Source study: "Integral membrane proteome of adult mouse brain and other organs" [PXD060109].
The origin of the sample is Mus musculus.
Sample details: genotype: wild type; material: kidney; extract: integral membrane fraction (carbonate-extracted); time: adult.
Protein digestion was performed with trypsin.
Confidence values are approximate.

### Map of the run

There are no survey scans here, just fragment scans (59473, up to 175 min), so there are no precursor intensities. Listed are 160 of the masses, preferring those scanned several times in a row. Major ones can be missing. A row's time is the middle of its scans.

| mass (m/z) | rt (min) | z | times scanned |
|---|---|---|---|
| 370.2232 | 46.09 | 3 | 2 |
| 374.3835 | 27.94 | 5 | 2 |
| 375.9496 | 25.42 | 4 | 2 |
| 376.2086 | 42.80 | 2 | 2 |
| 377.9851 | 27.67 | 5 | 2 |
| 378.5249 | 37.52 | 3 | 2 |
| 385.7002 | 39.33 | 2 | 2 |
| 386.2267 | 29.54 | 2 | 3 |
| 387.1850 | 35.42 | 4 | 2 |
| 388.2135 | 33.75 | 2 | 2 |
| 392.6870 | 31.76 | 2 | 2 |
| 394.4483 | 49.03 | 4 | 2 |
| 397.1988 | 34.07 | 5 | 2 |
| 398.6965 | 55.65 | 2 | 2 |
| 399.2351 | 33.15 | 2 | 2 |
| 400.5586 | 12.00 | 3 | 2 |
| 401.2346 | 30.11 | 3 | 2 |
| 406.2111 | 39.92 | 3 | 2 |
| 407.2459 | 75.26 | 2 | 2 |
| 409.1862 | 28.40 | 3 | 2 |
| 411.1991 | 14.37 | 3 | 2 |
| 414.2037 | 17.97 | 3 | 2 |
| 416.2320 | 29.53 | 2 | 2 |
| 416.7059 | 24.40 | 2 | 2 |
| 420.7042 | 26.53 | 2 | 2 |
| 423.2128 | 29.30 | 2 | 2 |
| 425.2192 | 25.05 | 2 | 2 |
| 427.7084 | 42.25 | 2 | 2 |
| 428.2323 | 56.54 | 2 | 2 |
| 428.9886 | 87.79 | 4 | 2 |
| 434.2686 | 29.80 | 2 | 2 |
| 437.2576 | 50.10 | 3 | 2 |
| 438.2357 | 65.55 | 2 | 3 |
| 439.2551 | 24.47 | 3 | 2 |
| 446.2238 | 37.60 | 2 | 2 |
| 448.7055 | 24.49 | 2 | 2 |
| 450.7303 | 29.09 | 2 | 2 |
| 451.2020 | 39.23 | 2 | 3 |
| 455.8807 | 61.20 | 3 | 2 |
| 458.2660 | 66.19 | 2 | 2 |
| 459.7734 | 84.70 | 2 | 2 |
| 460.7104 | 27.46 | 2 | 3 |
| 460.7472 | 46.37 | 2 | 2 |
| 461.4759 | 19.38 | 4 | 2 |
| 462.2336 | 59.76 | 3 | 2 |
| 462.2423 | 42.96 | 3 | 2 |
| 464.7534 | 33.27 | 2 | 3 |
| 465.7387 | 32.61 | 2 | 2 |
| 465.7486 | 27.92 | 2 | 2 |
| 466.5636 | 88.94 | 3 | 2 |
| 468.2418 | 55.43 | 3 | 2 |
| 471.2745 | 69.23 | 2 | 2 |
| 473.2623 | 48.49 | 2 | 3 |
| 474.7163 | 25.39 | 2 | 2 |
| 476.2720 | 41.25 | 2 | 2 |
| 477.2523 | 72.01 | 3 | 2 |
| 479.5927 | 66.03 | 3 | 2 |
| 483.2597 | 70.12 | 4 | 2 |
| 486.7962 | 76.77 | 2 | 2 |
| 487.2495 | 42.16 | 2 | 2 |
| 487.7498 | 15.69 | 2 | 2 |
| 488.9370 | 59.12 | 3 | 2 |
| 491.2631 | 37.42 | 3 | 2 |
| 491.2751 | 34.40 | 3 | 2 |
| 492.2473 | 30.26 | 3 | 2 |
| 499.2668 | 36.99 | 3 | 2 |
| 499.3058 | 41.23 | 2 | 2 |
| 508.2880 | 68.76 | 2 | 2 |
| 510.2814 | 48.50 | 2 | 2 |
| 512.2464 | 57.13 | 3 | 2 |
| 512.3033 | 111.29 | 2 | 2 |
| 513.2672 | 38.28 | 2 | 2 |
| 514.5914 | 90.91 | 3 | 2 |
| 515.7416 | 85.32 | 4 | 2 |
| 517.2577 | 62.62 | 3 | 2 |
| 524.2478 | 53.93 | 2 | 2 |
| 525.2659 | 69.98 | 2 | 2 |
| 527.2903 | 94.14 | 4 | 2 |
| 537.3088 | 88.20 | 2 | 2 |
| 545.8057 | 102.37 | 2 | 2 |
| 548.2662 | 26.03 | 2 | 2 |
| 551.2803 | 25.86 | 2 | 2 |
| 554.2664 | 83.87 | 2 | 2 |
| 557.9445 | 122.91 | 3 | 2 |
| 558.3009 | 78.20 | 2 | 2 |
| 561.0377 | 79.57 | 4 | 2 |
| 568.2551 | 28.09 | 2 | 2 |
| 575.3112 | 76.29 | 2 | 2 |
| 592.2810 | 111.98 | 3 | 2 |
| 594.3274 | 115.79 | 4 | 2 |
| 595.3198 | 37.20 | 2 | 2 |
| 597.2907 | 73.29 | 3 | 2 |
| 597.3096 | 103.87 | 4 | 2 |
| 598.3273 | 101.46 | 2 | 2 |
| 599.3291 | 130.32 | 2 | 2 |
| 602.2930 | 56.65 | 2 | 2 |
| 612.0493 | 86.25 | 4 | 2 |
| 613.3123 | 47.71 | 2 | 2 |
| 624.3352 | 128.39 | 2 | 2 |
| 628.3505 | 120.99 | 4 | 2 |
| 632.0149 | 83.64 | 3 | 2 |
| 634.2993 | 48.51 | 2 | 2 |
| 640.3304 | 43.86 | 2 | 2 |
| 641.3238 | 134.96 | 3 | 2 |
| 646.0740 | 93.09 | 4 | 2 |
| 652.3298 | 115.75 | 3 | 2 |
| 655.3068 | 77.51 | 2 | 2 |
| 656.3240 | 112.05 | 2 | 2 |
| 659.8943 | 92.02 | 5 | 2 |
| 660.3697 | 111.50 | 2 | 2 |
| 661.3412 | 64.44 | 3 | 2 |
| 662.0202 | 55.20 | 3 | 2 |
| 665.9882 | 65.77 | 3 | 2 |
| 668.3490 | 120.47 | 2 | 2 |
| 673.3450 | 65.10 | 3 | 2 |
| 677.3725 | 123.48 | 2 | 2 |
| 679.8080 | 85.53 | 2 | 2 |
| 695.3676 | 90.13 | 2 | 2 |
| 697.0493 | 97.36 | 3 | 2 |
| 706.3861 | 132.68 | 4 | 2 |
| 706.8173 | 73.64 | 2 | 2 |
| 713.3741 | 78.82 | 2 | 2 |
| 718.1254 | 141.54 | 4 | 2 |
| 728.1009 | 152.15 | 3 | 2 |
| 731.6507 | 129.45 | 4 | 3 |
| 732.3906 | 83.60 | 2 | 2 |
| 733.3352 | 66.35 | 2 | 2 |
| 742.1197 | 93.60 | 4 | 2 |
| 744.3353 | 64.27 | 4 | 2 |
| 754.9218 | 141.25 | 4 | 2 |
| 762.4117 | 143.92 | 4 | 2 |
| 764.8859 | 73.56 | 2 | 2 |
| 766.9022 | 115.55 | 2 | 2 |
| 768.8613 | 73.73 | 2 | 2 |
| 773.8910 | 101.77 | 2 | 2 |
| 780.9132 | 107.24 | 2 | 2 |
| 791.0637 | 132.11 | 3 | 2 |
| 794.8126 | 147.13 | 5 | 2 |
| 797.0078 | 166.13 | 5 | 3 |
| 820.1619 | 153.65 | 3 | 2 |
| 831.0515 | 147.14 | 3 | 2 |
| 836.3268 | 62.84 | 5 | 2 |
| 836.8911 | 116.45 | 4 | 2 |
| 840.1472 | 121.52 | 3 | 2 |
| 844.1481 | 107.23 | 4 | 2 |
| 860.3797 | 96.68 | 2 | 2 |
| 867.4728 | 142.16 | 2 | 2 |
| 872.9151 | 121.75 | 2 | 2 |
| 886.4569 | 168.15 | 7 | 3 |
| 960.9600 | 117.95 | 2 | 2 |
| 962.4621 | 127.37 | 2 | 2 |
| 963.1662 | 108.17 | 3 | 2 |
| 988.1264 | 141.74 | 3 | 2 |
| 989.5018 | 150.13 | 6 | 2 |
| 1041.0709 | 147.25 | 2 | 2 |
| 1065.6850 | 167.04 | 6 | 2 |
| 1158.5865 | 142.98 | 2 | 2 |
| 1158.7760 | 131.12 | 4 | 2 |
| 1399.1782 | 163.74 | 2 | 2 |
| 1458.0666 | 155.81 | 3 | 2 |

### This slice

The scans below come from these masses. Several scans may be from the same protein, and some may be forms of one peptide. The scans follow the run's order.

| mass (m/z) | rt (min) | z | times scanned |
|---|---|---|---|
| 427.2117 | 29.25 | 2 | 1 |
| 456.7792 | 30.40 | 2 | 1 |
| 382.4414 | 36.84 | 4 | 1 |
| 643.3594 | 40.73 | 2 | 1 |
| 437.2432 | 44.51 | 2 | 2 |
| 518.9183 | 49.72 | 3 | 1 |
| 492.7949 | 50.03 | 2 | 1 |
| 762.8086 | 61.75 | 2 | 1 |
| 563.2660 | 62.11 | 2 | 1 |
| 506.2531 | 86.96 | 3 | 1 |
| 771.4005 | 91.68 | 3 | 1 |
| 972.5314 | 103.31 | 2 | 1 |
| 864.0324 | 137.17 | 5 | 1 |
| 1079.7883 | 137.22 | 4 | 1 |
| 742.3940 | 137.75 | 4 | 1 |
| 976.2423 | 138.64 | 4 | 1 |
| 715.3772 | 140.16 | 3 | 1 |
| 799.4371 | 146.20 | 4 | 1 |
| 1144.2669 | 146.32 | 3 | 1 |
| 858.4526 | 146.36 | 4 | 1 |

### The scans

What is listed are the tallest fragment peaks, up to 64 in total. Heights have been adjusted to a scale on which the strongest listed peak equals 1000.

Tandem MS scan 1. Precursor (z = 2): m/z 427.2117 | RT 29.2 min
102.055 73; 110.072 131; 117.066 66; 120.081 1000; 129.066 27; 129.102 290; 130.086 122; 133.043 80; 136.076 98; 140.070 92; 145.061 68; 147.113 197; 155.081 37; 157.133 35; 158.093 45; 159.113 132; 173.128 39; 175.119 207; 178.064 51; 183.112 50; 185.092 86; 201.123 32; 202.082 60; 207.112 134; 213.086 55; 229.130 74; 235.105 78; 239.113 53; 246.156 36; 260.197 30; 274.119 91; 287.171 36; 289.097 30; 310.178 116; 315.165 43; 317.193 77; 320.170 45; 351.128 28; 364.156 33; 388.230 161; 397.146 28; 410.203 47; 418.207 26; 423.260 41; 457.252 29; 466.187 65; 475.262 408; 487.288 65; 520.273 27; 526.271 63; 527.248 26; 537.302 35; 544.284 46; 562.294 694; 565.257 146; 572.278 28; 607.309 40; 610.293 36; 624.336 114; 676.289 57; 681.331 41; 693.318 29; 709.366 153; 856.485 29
Fragment annotation:
* 175.119 = y1 +R
* 246.156 = y2 +A
* 317.193 = y3 +A
* 388.230 = y4 +A
* 475.262 = y5 +S
* 562.294 = y6 +S
* 709.366 = y7 +F
* 145.061 = b2 +GS
* 158.093 = y1-17
* 229.130 = y2-17
* 457.252 = y5-18
* 544.284 = y6-18
* 274.119 = b3-18
* 117.066 = a2
* 418.207 = parent-18^2+
* 207.112 = int. SF-28
* 235.105 = int. SF
* 120.081 = immonium F
Top candidate: GSFSSAAAR - 0.99

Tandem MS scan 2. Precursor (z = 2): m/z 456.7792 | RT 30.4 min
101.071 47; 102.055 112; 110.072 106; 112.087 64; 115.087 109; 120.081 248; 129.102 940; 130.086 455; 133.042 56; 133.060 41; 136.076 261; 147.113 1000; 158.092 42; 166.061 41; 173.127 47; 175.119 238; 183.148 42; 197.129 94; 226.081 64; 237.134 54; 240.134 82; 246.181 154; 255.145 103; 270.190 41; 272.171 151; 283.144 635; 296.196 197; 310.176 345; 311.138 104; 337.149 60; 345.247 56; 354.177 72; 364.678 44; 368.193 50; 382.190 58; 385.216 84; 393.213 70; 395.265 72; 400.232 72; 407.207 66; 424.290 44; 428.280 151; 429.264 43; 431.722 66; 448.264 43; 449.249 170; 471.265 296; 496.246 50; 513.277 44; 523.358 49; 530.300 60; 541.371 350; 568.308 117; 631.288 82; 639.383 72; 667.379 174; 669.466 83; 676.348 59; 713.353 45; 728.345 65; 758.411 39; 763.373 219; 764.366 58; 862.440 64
Fragment annotation:
* 147.113 = y1 +K
* 246.181 = y2 +V
* 345.247 = y3 +V
* 541.371 = y5 +PV
* 669.466 = y6 +K
* 568.308 = b5
* 667.379 = b6 +V
* 129.102 = y1-18
* 130.086 = y1-17
* 226.081 = b2-18
* 354.177 = b3-18
* 639.383 = a6
* 448.264 = parent-17^2+
* 296.196 = int. PVV
* 395.265 = int. PVVV
* 424.290 = int. KPVV
* 101.071 = immonium Q
Top candidate: (+27.99)-SQKPVVVK - 0.90

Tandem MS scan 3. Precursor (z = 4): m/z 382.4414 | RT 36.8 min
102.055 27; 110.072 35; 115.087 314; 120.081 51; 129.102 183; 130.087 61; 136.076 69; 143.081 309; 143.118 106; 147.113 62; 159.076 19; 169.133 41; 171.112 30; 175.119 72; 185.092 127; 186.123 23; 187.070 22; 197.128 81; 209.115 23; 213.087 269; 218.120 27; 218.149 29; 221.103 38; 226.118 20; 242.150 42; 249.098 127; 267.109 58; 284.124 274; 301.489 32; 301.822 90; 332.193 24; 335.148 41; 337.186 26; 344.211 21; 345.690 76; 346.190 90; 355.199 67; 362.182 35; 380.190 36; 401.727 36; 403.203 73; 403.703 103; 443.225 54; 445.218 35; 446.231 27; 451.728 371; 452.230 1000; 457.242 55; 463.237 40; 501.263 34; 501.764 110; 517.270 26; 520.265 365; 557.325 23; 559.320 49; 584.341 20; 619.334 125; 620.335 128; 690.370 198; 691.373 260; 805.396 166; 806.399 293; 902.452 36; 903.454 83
Fragment annotation:
* 147.113 = y1 +K
* 218.149 = y2 +A
* 332.193 = y3 +N
* 446.231 = y4 +N
* 559.320 = y5 +L
* 344.211 = y6^2+ +K
* 401.727 = y7^2+ +D
* 267.109 = b2 +EH
* 380.190 = b3 +L
* 129.102 = y1-18
* 130.087 = y1-17
* 457.242 = y8-18^2+
* 249.098 = b2-18
* 362.182 = b3-18
* 102.055 = a1
* 110.072 = immonium H
Top candidate: EHLTDEDKLNNAK - 0.90

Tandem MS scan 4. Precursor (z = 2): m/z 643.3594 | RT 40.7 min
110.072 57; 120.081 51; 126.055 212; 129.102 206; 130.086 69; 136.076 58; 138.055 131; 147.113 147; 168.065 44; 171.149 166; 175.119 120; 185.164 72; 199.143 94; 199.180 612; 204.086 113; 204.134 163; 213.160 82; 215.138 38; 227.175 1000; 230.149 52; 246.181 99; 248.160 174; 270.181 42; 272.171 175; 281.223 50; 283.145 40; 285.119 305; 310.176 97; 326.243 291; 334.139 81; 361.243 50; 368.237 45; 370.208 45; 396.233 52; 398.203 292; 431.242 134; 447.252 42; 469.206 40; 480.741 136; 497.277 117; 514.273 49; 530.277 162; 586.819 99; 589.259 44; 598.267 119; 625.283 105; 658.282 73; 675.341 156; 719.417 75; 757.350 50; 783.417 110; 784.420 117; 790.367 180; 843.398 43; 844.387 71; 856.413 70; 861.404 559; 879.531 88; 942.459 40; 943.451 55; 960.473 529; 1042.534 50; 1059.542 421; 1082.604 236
Fragment annotation:
* 147.113 = y1 +K
* 204.134 = y2 +G
* 447.252 = y4 +KD
* 675.341 = y6 +NN
* 790.367 = y7 +D
* 861.404 = y8 +A
* 960.473 = y9 +V
* 480.741 = y9^2+
* 1059.542 = y10 +V
* 530.277 = y10^2+
* 586.819 = y11^2+ +L
* 227.175 = b2 +IL
* 326.243 = b3 +V
* 129.102 = y1-18
* 130.086 = y1-17
* 843.398 = y8-18
* 942.459 = y9-18
* 943.451 = y9-17
* 199.180 = a2
* 171.149 = int. VV-28
* 185.164 = int. LV-28
* 199.143 = int. VV
* 213.160 = int. LV
* 270.181 = int. VVA
Top candidate: ILVVADNNKDGK - 0.99

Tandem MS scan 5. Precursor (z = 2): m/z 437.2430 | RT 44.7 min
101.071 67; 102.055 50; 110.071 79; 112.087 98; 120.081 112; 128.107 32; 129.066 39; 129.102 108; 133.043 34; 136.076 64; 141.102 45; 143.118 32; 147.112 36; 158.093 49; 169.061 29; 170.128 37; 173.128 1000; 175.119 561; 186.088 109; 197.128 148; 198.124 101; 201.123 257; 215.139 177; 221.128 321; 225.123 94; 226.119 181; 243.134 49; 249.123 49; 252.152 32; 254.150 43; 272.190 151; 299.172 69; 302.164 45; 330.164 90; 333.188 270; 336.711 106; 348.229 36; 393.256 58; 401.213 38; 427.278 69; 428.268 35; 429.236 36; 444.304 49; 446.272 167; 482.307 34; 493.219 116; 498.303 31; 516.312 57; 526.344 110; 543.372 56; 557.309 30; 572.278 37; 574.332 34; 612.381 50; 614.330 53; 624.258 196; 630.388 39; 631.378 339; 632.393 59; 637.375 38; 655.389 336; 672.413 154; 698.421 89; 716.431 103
Fragment annotation:
* 175.119 = y1 +R
* 333.188 = y3 +GT
* 446.272 = y4 +I
* 574.332 = y5 +Q
* 243.134 = b2 +EL
* 158.093 = y1-17
* 557.309 = y5-17
* 614.330 = y6-17
* 225.123 = b2-18
* 102.055 = a1
* 215.139 = a2
* 299.172 = int. LGQ
* 101.071 = immonium Q
* 112.087 = immonium R-17
Top candidate: ELGQIGTR - 0.80

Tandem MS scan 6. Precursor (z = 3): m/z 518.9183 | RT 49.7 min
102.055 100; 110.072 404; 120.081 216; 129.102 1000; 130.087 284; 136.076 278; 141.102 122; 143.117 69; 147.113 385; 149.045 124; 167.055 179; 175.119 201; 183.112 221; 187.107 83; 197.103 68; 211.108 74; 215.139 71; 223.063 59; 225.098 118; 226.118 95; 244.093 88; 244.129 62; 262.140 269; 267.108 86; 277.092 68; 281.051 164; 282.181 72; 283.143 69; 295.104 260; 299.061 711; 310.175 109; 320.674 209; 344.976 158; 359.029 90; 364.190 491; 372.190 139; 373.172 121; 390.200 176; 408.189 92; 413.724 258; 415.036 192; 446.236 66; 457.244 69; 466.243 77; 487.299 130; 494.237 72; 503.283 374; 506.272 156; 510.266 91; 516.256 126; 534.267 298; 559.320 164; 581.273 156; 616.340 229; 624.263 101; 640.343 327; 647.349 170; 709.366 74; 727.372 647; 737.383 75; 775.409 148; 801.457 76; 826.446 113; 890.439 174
Relative to scan 3, the neutral mass is about 28.00 Da heavier. The peaks in common include scan 3's y1, y4 and y5. Shifted by that mass: scan 3's b2 to 295.104, b3 to 408.189.
Fragment annotation:
* 147.113 = y1 +K
* 446.236 = y4 +NNA
* 559.320 = y5 +L
* 466.243 = y8^2+ +EDK
* 295.104 = b2 +(+27.99)-EH
* 408.189 = b3 +L
* 624.263 = b5 +TD
* 129.102 = y1-18
* 130.087 = y1-17
* 457.244 = y8-18^2+
* 277.092 = b2-18
* 267.108 = a2
* 102.055 = immonium E
* 110.072 = immonium H
Top candidate: (+27.99)-EHLTDEDKLNNAK - 0.85

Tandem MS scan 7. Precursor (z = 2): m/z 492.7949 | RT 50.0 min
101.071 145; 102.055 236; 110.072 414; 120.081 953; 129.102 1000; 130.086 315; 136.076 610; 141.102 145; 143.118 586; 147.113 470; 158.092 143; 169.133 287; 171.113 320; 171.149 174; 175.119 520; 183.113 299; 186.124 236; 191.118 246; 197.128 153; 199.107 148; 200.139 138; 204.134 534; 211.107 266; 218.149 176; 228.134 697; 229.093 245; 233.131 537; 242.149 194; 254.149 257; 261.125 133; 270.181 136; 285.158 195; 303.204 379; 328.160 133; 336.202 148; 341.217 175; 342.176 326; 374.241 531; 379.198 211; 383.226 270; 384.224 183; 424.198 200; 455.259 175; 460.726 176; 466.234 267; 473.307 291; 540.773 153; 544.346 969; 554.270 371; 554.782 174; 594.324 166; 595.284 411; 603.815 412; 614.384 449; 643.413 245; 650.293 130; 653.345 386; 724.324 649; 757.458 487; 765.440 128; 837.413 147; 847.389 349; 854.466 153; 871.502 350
Fragment annotation:
* 147.113 = y1 +K
* 204.134 = y2 +G
* 303.204 = y3 +V
* 374.241 = y4 +A
* 473.307 = y5 +V
* 544.346 = y6 +A
* 643.413 = y7 +V
* 757.458 = y8 +N
* 871.502 = y9 +N
* 228.134 = b2 +IN
* 342.176 = b3 +N
* 129.102 = y1-18
* 130.086 = y1-17
* 186.124 = y2-18
* 854.466 = y9-17
* 211.107 = b2-17
* 594.324 = b6-17
* 200.139 = a2
* 242.149 = int. AVA
* 270.181 = int. VAV
* 285.158 = int. NVA
* 328.160 = int. NNV
* 341.217 = int. VAVA
* 384.224 = int. NVAV
Top candidate: INNVAVAVGK - 0.99

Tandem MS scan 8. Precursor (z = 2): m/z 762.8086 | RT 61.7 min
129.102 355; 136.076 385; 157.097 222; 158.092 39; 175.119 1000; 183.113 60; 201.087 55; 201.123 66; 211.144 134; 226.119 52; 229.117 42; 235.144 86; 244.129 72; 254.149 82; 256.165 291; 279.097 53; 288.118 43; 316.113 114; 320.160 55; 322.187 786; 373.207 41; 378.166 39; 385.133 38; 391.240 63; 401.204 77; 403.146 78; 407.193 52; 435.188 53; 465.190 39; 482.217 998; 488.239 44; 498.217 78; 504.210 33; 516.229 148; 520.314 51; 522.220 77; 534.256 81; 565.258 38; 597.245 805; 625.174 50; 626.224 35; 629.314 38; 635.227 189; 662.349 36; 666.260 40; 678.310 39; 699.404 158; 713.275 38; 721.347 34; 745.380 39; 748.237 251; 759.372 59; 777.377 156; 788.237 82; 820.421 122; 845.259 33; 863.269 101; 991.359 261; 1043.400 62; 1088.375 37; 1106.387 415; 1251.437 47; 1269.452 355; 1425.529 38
Fragment annotation: no ion series assigned
Top candidate: no peptide assigned

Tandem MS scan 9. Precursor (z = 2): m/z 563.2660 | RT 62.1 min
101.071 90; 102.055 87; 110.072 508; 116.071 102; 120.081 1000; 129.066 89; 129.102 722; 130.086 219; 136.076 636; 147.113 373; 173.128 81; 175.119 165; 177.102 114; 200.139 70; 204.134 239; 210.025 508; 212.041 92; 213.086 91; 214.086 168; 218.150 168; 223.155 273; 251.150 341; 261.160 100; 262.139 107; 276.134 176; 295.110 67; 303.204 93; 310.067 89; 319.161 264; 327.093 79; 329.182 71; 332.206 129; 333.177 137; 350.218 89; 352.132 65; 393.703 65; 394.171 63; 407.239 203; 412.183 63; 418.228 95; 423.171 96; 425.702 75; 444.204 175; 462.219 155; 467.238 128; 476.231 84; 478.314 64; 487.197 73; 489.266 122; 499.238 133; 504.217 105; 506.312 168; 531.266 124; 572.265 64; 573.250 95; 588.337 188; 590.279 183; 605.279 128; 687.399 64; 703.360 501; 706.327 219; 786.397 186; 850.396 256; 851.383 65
Fragment annotation:
* 147.113 = y1 +K
* 262.139 = y2 +D
* 333.177 = y3 +A
* 462.219 = y4 +E
* 590.279 = y5 +Q
* 703.360 = y6 +L
* 850.396 = y7 +M(+15.99)
* 425.702 = y7^2+
* 499.238 = y8^2+ +F
* 129.066 = b2 +AG
* 276.134 = b3 +F
* 423.171 = b4 +M(+15.99)
* 129.102 = y1-18
* 130.086 = y1-17
* 444.204 = y4-18
* 572.265 = y5-18
* 573.250 = y5-17
* 786.397 = y7-64
* 393.703 = y7-64^2+
* 467.238 = y8-64^2+
* 101.071 = a2
* 531.266 = parent-64^2+
* 352.132 = int. GFM(+15.99)
* 102.055 = immonium E
* 120.081 = immonium F
Top candidate: AGFM(+15.99)LQEADK - 0.99

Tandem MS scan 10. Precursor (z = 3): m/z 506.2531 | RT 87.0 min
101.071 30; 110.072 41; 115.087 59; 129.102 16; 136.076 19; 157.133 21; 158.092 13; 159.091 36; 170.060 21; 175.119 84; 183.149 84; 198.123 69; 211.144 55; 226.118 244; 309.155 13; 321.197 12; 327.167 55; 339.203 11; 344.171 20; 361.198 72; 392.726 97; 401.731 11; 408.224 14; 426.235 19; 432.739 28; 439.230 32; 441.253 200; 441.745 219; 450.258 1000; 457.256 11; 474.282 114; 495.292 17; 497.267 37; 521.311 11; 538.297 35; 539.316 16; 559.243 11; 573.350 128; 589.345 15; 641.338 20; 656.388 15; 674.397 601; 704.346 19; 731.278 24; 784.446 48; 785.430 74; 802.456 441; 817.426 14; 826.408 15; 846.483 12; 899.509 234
Fragment annotation:
* 175.119 = y1 +R
* 361.198 = y2 +W
* 704.346 = y6
* 817.426 = y7 +L
* 158.092 = y1-17
* 344.171 = y2-17
* 110.072 = immonium H
* 136.076 = immonium Y
* 159.091 = immonium W
Top candidate: WVNYHLTNAGWR - 0.90
Likely interfering peptide: IPQTVLWR [z=2] - b2 211.144, b3 339.203, y3 474.282, b5 539.316, y4 573.350, y5 674.397, y6 802.456, y7 899.509

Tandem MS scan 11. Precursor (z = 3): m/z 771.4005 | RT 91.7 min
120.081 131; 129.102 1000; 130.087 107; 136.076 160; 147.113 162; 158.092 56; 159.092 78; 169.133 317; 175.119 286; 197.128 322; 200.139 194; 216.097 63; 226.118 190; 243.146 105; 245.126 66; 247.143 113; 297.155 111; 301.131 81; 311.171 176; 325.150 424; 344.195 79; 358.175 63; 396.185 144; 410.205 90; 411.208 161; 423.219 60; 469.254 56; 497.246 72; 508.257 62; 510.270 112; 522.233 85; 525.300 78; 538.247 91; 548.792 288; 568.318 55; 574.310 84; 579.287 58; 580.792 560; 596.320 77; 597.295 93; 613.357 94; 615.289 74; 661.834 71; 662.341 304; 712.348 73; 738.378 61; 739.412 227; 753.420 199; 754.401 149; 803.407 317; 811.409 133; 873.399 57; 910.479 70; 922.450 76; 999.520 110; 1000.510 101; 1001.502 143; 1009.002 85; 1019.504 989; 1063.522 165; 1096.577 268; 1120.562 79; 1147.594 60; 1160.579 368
Fragment annotation:
* 147.113 = y1 +K
* 522.233 = y5
* 803.407 = y8 +PAL
* 1063.522 = y10 +PY
* 1160.579 = y11 +P
* 580.792 = y11^2+
* 1009.002 = y18^2+
* 738.378 = y20^3+ +PV
* 197.128 = b2 +VP
* 596.320 = b5 +VNW
* 811.409 = b7 +SQ
* 910.479 = b8 +V
* 129.102 = y1-18
* 130.087 = y1-17
* 344.195 = y3-64
* 739.412 = y8-64
* 999.520 = y10-64
* 1096.577 = y11-64
* 548.792 = y11-64^2+
* 579.287 = b5-17
* 169.133 = a2
* 311.171 = int. PVN
* 358.175 = int. PPY
* 510.270 = int. PALGGN
* 136.076 = immonium Y
* 159.092 = immonium W
Top candidate: VPVNWSQVNKPPYPALGGNM(+15.99)K - 0.99

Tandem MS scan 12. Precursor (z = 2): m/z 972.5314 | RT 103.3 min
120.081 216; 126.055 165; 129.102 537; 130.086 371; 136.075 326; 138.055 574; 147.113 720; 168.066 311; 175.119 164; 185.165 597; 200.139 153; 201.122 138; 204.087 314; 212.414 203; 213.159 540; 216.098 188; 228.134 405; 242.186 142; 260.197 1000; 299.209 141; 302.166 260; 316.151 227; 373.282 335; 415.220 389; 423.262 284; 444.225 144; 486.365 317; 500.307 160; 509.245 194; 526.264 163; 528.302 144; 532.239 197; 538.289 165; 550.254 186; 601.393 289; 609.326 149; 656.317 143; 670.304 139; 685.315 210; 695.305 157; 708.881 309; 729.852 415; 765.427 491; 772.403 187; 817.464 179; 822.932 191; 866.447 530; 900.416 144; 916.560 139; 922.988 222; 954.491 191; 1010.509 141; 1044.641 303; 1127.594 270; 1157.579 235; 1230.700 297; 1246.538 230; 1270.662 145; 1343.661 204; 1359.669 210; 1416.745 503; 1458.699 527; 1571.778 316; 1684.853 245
Fragment annotation:
* 147.113 = y1 +K
* 260.197 = y2 +I
* 373.282 = y3 +I
* 486.365 = y4 +I
* 601.393 = y5 +D
* 817.464 = y7 +TD
* 1044.641 = y9 +KV
* 1230.700 = y11 +GE
* 1416.745 = y13 +GE
* 708.881 = y13^2+
* 765.427 = y14^2+ +L
* 822.932 = y15^2+ +D
* 866.447 = y16^2+ +S
* 922.988 = y17^2+ +L
* 213.159 = b2 +VL
* 415.220 = b4 +SD
* 528.302 = b5 +L
* 900.416 = b9
* 1127.594 = b11 +KV
* 1343.661 = b13 +TD
* 1458.699 = b14 +D
* 729.852 = b14^2+
* 1571.778 = b15 +I
* 1684.853 = b16 +I
* 129.102 = y1-18
* 130.086 = y1-17
* 242.186 = y2-18
* 1010.509 = b10-18
* 185.165 = a2
* 500.307 = a5
* 201.122 = int. LS
* 316.151 = int. LSD
Top candidate: VLSDLGEGEKVTDDIIIK - 0.99

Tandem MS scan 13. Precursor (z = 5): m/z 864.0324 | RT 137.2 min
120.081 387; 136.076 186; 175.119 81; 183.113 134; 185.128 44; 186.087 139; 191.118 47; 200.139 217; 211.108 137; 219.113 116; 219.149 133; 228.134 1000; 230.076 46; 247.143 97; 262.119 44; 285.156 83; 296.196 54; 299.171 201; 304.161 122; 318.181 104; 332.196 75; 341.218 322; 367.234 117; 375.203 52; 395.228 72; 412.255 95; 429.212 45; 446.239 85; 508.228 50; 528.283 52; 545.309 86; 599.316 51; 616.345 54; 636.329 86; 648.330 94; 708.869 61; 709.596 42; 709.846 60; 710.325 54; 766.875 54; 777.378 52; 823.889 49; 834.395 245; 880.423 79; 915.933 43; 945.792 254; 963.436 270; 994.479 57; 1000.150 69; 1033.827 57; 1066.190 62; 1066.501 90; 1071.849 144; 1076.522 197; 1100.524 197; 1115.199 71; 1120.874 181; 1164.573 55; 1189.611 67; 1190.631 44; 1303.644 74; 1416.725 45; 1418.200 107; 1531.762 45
Fragment annotation:
* 175.119 = y1 +R
* 304.161 = y2 +E
* 648.330 = y5 +SKE
* 777.378 = y6 +E
* 834.395 = y7 +G
* 963.436 = y8 +E
* 1076.522 = y9 +L
* 1189.611 = y10 +L
* 1303.644 = y11 +N
* 1416.725 = y12 +L
* 708.869 = y12^2+
* 1531.762 = y13 +D
* 994.479 = y17^2+
* 1100.524 = y19^2+ +PD
* 1164.573 = y20^2+ +K
* 1418.200 = y24^2+
* 945.792 = y24^3+
* 1000.150 = y25^3+ +Y
* 1033.827 = y26^3+ +T
* 1071.849 = y27^3+ +N
* 1120.874 = y28^3+ +F
* 228.134 = b2 +LN
* 341.218 = b3 +L
* 412.255 = b4 +A
* 211.108 = b2-17
* 395.228 = b4-17
* 200.139 = a2
* 185.128 = int. LA
* 186.087 = int. AN
* 191.118 = int. AF-28
* 219.113 = int. AF
* 219.149 = int. FV-28
* 230.076 = int. DN
* 247.143 = int. FV
* 262.119 = int. FN
* 285.156 = int. VAN
* 299.171 = int. NLA
* 318.181 = int. AFV
* 332.196 = int. LAF
* 375.203 = int. NLF
* 446.239 = int. NLAF
* 636.329 = int. PC(+57.02)LHK
* 120.081 = immonium F
* 136.076 = immonium Y
Top candidate: LNLAFVANLFNTYPC(+57.02)LHKPDNNDIDLNLLEGESKEER - 0.99

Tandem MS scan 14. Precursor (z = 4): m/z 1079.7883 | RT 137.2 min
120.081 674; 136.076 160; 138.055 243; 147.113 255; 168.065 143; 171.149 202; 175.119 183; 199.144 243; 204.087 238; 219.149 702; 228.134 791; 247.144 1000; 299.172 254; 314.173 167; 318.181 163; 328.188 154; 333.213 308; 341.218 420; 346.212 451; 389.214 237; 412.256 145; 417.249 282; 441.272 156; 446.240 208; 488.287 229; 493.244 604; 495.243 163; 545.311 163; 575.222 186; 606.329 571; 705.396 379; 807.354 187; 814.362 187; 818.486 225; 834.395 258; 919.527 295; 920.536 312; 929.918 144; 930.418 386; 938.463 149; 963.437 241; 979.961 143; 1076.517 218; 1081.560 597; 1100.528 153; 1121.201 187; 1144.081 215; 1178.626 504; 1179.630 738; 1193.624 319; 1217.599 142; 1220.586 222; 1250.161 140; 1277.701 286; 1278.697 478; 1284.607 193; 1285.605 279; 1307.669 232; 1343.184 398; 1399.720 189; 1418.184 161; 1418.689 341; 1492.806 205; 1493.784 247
The same neutral mass as scan 13, in a different charge state and at about the same time. Shared peaks include that scan's b3, b4, y1, y7, y8, y9, y19^2+ and y24^2+.
Fragment annotation:
* 175.119 = y1 +R
* 834.395 = y7
* 963.437 = y8 +E
* 1076.517 = y9 +L
* 1100.528 = y19^2+
* 1418.184 = y24^2+
* 228.134 = b2 +LN
* 341.218 = b3 +L
* 412.256 = b4 +A
* 120.081 = immonium F
* 136.076 = immonium Y
* 1418.689 = y24^2+ M+1
Top candidate: LNLAFVANLFNTYPC(+57.02)LHKPDNNDIDLNLLEGESKEER - 0.90
Likely interfering peptide: FVVAAGEDMHQVTDGSVDVVVC(+57.02)TLVLC(+57.02)SVK [z=3] - y1 147.113, b2 247.144, y3 333.213, b3 346.212, b4 417.249, b5 488.287, y4 493.244, b6 545.311, y5 606.329, y6 705.396, y7 818.486, y8 919.527, y10 1178.626, y11 1277.701, b12 1284.607

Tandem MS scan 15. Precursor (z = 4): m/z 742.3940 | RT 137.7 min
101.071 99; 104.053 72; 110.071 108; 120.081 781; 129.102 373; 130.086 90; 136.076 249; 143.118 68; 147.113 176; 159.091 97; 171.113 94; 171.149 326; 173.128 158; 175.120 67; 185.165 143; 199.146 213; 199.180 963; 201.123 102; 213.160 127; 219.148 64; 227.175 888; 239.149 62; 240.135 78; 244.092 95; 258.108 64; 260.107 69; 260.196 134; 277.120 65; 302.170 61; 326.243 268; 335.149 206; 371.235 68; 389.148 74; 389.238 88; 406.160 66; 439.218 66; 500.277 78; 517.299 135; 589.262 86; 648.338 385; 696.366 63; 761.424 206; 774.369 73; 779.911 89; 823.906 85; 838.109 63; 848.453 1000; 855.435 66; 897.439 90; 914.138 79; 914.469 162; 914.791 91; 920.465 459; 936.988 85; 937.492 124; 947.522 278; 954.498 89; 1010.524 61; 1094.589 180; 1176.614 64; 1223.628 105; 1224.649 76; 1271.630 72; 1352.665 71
Relative to scan 4, this peptide measures about 1680.84 Da heavier. Recurring here: scan 4's b2, b3 and y1.
Fragment annotation:
* 147.113 = y1 +K
* 260.196 = y2 +L
* 389.238 = y3 +E
* 517.299 = y4 +Q
* 648.338 = y5 +M
* 761.424 = y6 +L
* 848.453 = y7 +S
* 947.522 = y8 +V
* 1094.589 = y9 +F
* 1223.628 = y10 +E
* 1352.665 = y11 +E
* 1271.630 = y22^2+
* 914.138 = y24^3+ +VV
* 227.175 = b2 +IL
* 326.243 = b3 +V
* 936.988 = b17^2+
* 1010.524 = b18^2+ +F
* 129.102 = y1-18
* 130.086 = y1-17
* 500.277 = y4-17
* 199.180 = a2
* 143.118 = int. VA-28
* 171.113 = int. VA
* 171.149 = int. VV-28
* 173.128 = int. IS-28
* 185.165 = int. LV-28
* 199.146 = int. VV
* 201.123 = int. IS
* 213.160 = int. LV
* 258.108 = int. QE
* 260.107 = int. MQ
* 277.120 = int. FE
* 389.148 = int. MQE
* 406.160 = int. FEE
* 101.071 = immonium Q
* 104.053 = immonium M
* 120.081 = immonium F
* 914.469 = y24^3+ M+1
* 937.492 = b17^2+ M+1
Top candidate: ILVVADNNKDGKISFEEFVSLMQELK - 0.99

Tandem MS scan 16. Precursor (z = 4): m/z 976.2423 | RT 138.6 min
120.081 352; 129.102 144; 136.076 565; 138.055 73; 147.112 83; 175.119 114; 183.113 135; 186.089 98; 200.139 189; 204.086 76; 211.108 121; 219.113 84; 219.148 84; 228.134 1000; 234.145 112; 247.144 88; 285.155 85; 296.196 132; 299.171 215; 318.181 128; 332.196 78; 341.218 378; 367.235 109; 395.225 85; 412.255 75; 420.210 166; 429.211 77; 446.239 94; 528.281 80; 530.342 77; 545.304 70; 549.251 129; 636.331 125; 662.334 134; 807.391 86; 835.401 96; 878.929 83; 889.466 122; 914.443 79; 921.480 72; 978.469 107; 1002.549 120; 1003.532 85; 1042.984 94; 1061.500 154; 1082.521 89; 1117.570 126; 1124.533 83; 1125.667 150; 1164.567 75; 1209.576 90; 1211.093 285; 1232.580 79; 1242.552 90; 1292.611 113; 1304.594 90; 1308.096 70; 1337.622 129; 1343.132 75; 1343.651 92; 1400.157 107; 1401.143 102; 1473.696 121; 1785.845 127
Relative to scan 14, this peptide measures about 414.18 Da lighter. Recurring here: that scan's b2, b3 and b4. Moved by the same mass, divided by the ion's charge: that scan's y7 to 420.210 (y4 here), y8 to 549.251 (y5 here), y9 to 662.334 (y6 here), y24^2+ to 1211.093 (y21^2+ here).
Fragment annotation:
* 147.112 = y1 +K
* 234.145 = y2 +S
* 420.210 = y4 +GE
* 549.251 = y5 +E
* 662.334 = y6 +L
* 889.466 = y8 +NL
* 1002.549 = y9 +L
* 1117.570 = y10 +D
* 1785.845 = y16
* 1211.093 = y21^2+
* 1292.611 = y22^2+ +Y
* 1343.132 = y23^2+ +T
* 1400.157 = y24^2+ +N
* 1473.696 = y25^2+ +F
* 228.134 = b2 +LN
* 341.218 = b3 +L
* 412.255 = b4 +A
* 129.102 = y1-18
* 211.108 = b2-17
* 395.225 = b4-17
* 200.139 = a2
* 186.089 = int. AN
* 219.113 = int. AF
* 219.148 = int. FV-28
* 247.144 = int. FV
* 285.155 = int. VAN
* 299.171 = int. NLA
* 318.181 = int. AFV
* 332.196 = int. LAF
* 446.239 = int. NLAF
* 636.331 = int. PC(+57.02)LHK
* 120.081 = immonium F
* 136.076 = immonium Y
Top candidate: LNLAFVANLFNTYPC(+57.02)LHKPDNNDIDLNLLEGESK - 0.99

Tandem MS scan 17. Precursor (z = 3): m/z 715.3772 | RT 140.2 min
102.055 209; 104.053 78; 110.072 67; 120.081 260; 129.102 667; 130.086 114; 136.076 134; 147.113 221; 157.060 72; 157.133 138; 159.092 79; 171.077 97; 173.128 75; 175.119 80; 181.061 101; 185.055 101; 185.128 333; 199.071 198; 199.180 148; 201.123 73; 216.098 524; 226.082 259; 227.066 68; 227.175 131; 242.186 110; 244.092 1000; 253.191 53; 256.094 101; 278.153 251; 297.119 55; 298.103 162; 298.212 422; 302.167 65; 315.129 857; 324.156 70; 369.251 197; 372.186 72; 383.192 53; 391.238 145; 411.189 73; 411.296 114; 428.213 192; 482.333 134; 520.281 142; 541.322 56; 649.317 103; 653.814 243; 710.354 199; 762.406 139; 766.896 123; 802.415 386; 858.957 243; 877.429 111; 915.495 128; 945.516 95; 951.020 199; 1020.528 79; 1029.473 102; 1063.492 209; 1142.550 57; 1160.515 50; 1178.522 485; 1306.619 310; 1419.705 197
Fragment annotation:
* 147.113 = y1 +K
* 278.153 = y2 +M
* 391.238 = y3 +L
* 520.281 = y4 +E
* 649.317 = y5 +E
* 762.406 = y6 +L
* 877.429 = y7 +D
* 1063.492 = y9 +GE
* 1178.522 = y10 +D
* 1306.619 = y11 +K
* 653.814 = y11^2+
* 1419.705 = y12 +L
* 710.354 = y12^2+
* 766.896 = y13^2+ +L
* 802.415 = y14^2+ +A
* 858.957 = y15^2+ +I
* 915.495 = y16^2+ +L
* 951.020 = y17^2+ +A
* 244.092 = b2 +NE
* 315.129 = b3 +A
* 428.213 = b4 +L
* 129.102 = y1-18
* 130.086 = y1-17
* 1160.515 = y10-18
* 226.082 = b2-18
* 227.066 = b2-17
* 297.119 = b3-18
* 298.103 = b3-17
* 411.189 = b4-17
* 216.098 = a2
* 157.133 = int. AL-28
* 185.128 = int. AL
* 199.180 = int. LI-28
* 227.175 = int. LI
* 242.186 = int. LK
* 298.212 = int. ALI
* 369.251 = int. ALIA
* 411.296 = int. LIAL
* 102.055 = immonium E
* 104.053 = immonium M
Top candidate: NEALIALLKDGEDLEELMK - 0.99

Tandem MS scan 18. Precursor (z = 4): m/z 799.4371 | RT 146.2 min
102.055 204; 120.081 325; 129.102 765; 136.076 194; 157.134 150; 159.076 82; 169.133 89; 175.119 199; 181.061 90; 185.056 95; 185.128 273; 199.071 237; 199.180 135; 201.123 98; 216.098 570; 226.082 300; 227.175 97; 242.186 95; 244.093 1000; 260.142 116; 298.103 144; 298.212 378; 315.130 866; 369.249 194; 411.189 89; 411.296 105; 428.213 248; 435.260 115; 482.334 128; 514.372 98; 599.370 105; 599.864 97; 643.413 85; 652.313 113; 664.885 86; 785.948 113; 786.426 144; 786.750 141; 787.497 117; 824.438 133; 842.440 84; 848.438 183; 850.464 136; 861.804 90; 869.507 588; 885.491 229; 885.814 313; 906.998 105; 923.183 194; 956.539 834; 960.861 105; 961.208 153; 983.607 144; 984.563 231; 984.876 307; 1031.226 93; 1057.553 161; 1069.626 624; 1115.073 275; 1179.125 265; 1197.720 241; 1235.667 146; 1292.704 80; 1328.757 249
Relative to scan 17, this peptide measures about 1050.61 Da heavier. The peaks in common include that scan's b2, b3 and b4. Moved by the same mass, divided by the ion's charge: scan 17's y1 to 1197.720 (y10 here), y2 to 1328.757 (y11 here), y11^2+ to 1179.125 (y20^2+ here), y12^2+ to 1235.667 (y21^2+ here).
Fragment annotation:
* 175.119 = y1 +R
* 514.372 = y4 +LLL
* 643.413 = y5 +E
* 869.507 = y7 +PE
* 435.260 = y7^2+
* 956.539 = y8 +S
* 1069.626 = y9 +L
* 1197.720 = y10 +K
* 599.370 = y10^2+
* 1328.757 = y11 +M
* 664.885 = y11^2+
* 785.948 = y13^2+ +EL
* 850.464 = y14^2+ +E
* 906.998 = y15^2+ +L
* 1057.553 = y18^2+ +GED
* 1115.073 = y19^2+ +D
* 1179.125 = y20^2+ +K
* 786.426 = y20^3+
* 1235.667 = y21^2+ +L
* 861.804 = y22^3+ +L
* 885.491 = y23^3+ +A
* 923.183 = y24^3+ +I
* 960.861 = y25^3+ +L
* 984.563 = y26^3+ +A
* 244.093 = b2 +NE
* 315.130 = b3 +A
* 428.213 = b4 +L
* 226.082 = b2-18
* 298.103 = b3-17
* 411.189 = b4-17
* 216.098 = a2
* 157.134 = int. AL-28
* 185.128 = int. AL
* 199.180 = int. LI-28
* 201.123 = int. LS
* 227.175 = int. LI
* 242.186 = int. LK
* 260.142 = int. MK
* 298.212 = int. ALI
* 369.249 = int. ALIA
* 411.296 = int. LIAL
* 102.055 = immonium E
Top candidate: NEALIALLKDGEDLEELMKLSPEELLLR - 0.99

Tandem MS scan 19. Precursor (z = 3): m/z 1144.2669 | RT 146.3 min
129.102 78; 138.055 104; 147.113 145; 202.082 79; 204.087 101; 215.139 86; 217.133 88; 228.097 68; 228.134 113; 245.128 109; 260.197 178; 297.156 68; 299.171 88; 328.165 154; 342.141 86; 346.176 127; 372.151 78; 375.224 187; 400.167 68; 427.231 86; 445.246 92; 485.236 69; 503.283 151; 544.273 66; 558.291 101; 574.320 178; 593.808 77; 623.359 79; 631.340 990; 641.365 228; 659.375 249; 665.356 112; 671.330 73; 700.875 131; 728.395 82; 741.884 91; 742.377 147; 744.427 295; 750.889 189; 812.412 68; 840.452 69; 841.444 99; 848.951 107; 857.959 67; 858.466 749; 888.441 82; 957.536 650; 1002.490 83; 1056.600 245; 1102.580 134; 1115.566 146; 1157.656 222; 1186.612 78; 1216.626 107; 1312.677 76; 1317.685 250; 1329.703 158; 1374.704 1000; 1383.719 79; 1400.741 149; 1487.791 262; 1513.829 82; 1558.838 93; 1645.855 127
Fragment annotation:
* 147.113 = y1 +K
* 260.197 = y2 +L
* 375.224 = y3 +D
* 503.283 = y4 +Q
* 574.320 = y5 +A
* 631.340 = y6 +G
* 744.427 = y7 +I
* 858.466 = y8 +N
* 957.536 = y9 +V
* 1056.600 = y10 +V
* 1157.656 = y11 +T
* 1317.685 = y12 +C(+57.02)
* 1374.704 = y13 +G
* 1487.791 = y14 +I
* 1558.838 = y15 +A
* 1645.855 = y16 +S
* 215.139 = b2 +LT
* 659.375 = b6
* 1102.580 = b10
* 1216.626 = b11 +N
* 1329.703 = b12 +L
* 1400.741 = b13 +A
* 1513.829 = b14 +L
* 129.102 = y1-18
* 840.452 = y8-18
* 841.444 = y8-17
* 641.365 = b6-18
* 728.395 = b7-18
* 1312.677 = b12-17
* 1383.719 = b13-17
* 202.082 = int. NS
* 217.133 = int. PF-28
* 228.134 = int. NL
* 245.128 = int. PF
* 299.171 = int. NLA
* 328.165 = int. TPF-18
* 346.176 = int. TPF
* 372.151 = int. GAQD
* 445.246 = int. PFTV
Top candidate: LTPFTVSENLNLALNSASAIGC(+57.02)TVVNIGAQDLK - 0.99

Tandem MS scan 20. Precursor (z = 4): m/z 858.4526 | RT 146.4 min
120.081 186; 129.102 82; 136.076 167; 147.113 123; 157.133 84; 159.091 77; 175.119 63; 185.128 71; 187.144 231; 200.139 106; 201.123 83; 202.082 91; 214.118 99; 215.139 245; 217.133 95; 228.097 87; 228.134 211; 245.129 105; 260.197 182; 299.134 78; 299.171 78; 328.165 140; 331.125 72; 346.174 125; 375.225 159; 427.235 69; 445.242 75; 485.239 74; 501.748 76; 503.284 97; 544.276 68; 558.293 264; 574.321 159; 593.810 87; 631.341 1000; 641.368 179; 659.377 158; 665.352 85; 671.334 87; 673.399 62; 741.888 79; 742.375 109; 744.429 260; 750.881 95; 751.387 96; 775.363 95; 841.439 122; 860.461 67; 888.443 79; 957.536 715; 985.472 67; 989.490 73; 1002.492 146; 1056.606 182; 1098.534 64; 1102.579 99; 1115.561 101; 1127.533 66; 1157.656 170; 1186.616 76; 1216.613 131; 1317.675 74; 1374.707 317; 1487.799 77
The same neutral mass as scan 19, at another charge and at about the same time. Shared peaks include scan 19's y6, y7, y9, y10, y11, y12, y13 and y14.
Fragment annotation:
* 147.113 = y1 +K
* 260.197 = y2 +L
* 375.225 = y3 +D
* 503.284 = y4 +Q
* 574.321 = y5 +A
* 631.341 = y6 +G
* 744.429 = y7 +I
* 957.536 = y9 +VN
* 1056.606 = y10 +V
* 1157.656 = y11 +T
* 1317.675 = y12 +C(+57.02)
* 1374.707 = y13 +G
* 1487.799 = y14 +I
* 215.139 = b2 +LT
* 659.377 = b6
* 989.490 = b9 +SEN
* 1102.579 = b10 +L
* 1216.613 = b11 +N
* 129.102 = y1-18
* 841.439 = y8-17
* 641.368 = b6-18
* 187.144 = a2
* 157.133 = int. LA-28
* 185.128 = int. LA
* 200.139 = int. NL-28
* 201.123 = int. TV
* 202.082 = int. NS
* 214.118 = int. VN
* 217.133 = int. PF-28
* 228.134 = int. NL
* 245.129 = int. PF
* 299.171 = int. NLA
* 328.165 = int. TPF-18
* 331.125 = int. SEN
* 346.174 = int. TPF
* 445.242 = int. PFTV
* 120.081 = immonium F
Top candidate: LTPFTVSENLNLALNSASAIGC(+57.02)TVVNIGAQDLK - 0.99

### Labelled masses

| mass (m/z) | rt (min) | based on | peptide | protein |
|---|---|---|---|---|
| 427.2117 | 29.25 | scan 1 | GSFSSAAAR | Gpr180 |
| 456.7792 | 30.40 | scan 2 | (+27.99)-SQKPVVVK | Rpl28 |
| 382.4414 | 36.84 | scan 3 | EHLTDEDKLNNAK | Pls1 |
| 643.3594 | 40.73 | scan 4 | ILVVADNNKDGK | Pls1 |
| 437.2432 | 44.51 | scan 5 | ELGQIGTR (uncertain) | Aup1, if the peptide is right |
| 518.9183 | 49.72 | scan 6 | (+27.99)-EHLTDEDKLNNAK | Pls1 |
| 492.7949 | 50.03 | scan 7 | INNVAVAVGK | Gpr180 |
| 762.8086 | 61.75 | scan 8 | unlabelled | - |
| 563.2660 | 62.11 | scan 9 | AGFM(+15.99)LQEADK | Pls1 |
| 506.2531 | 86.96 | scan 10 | WVNYHLTNAGWR | Pls1 |
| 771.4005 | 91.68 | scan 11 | VPVNWSQVNKPPYPALGGNM(+15.99)K | Pls1 |
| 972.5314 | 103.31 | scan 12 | VLSDLGEGEKVTDDIIIK | Pls1 |
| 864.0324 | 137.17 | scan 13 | LNLAFVANLFNTYPC(+57.02)LHKPDNNDIDLNLLEGESKEER | Pls1 |
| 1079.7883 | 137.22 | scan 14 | LNLAFVANLFNTYPC(+57.02)LHKPDNNDIDLNLLEGESKEER | Pls1 |
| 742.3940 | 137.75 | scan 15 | ILVVADNNKDGKISFEEFVSLMQELK | Pls1 |
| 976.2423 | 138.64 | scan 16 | LNLAFVANLFNTYPC(+57.02)LHKPDNNDIDLNLLEGESK | Pls1 |
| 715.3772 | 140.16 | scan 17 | NEALIALLKDGEDLEELMK | Pls1 |
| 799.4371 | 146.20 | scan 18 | NEALIALLKDGEDLEELMKLSPEELLLR | Pls1 |
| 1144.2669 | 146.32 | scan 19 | LTPFTVSENLNLALNSASAIGC(+57.02)TVVNIGAQDLK | Pls1 |
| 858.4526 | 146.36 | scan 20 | LTPFTVSENLNLALNSASAIGC(+57.02)TVVNIGAQDLK | Pls1 |

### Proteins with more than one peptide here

- Scans 1 and 7: 2 peptides of Integral membrane protein GPR180 (Gpr180, Q8BPS4). These scans cover residues 28-36 and 59-68 of its 441 residues.
- Scans 3, 4, 6, 9, 10, 11, 12, 13, 14, 15, 16, 17, 18, 19 and 20: 12 peptides of Plastin-1 (Pls1, Q3V0K9). These scans cover residues 59-84, 187-219, 247-286, 336-345, 364-400, 437-457, 508-525 and 574-586 of its 630 residues.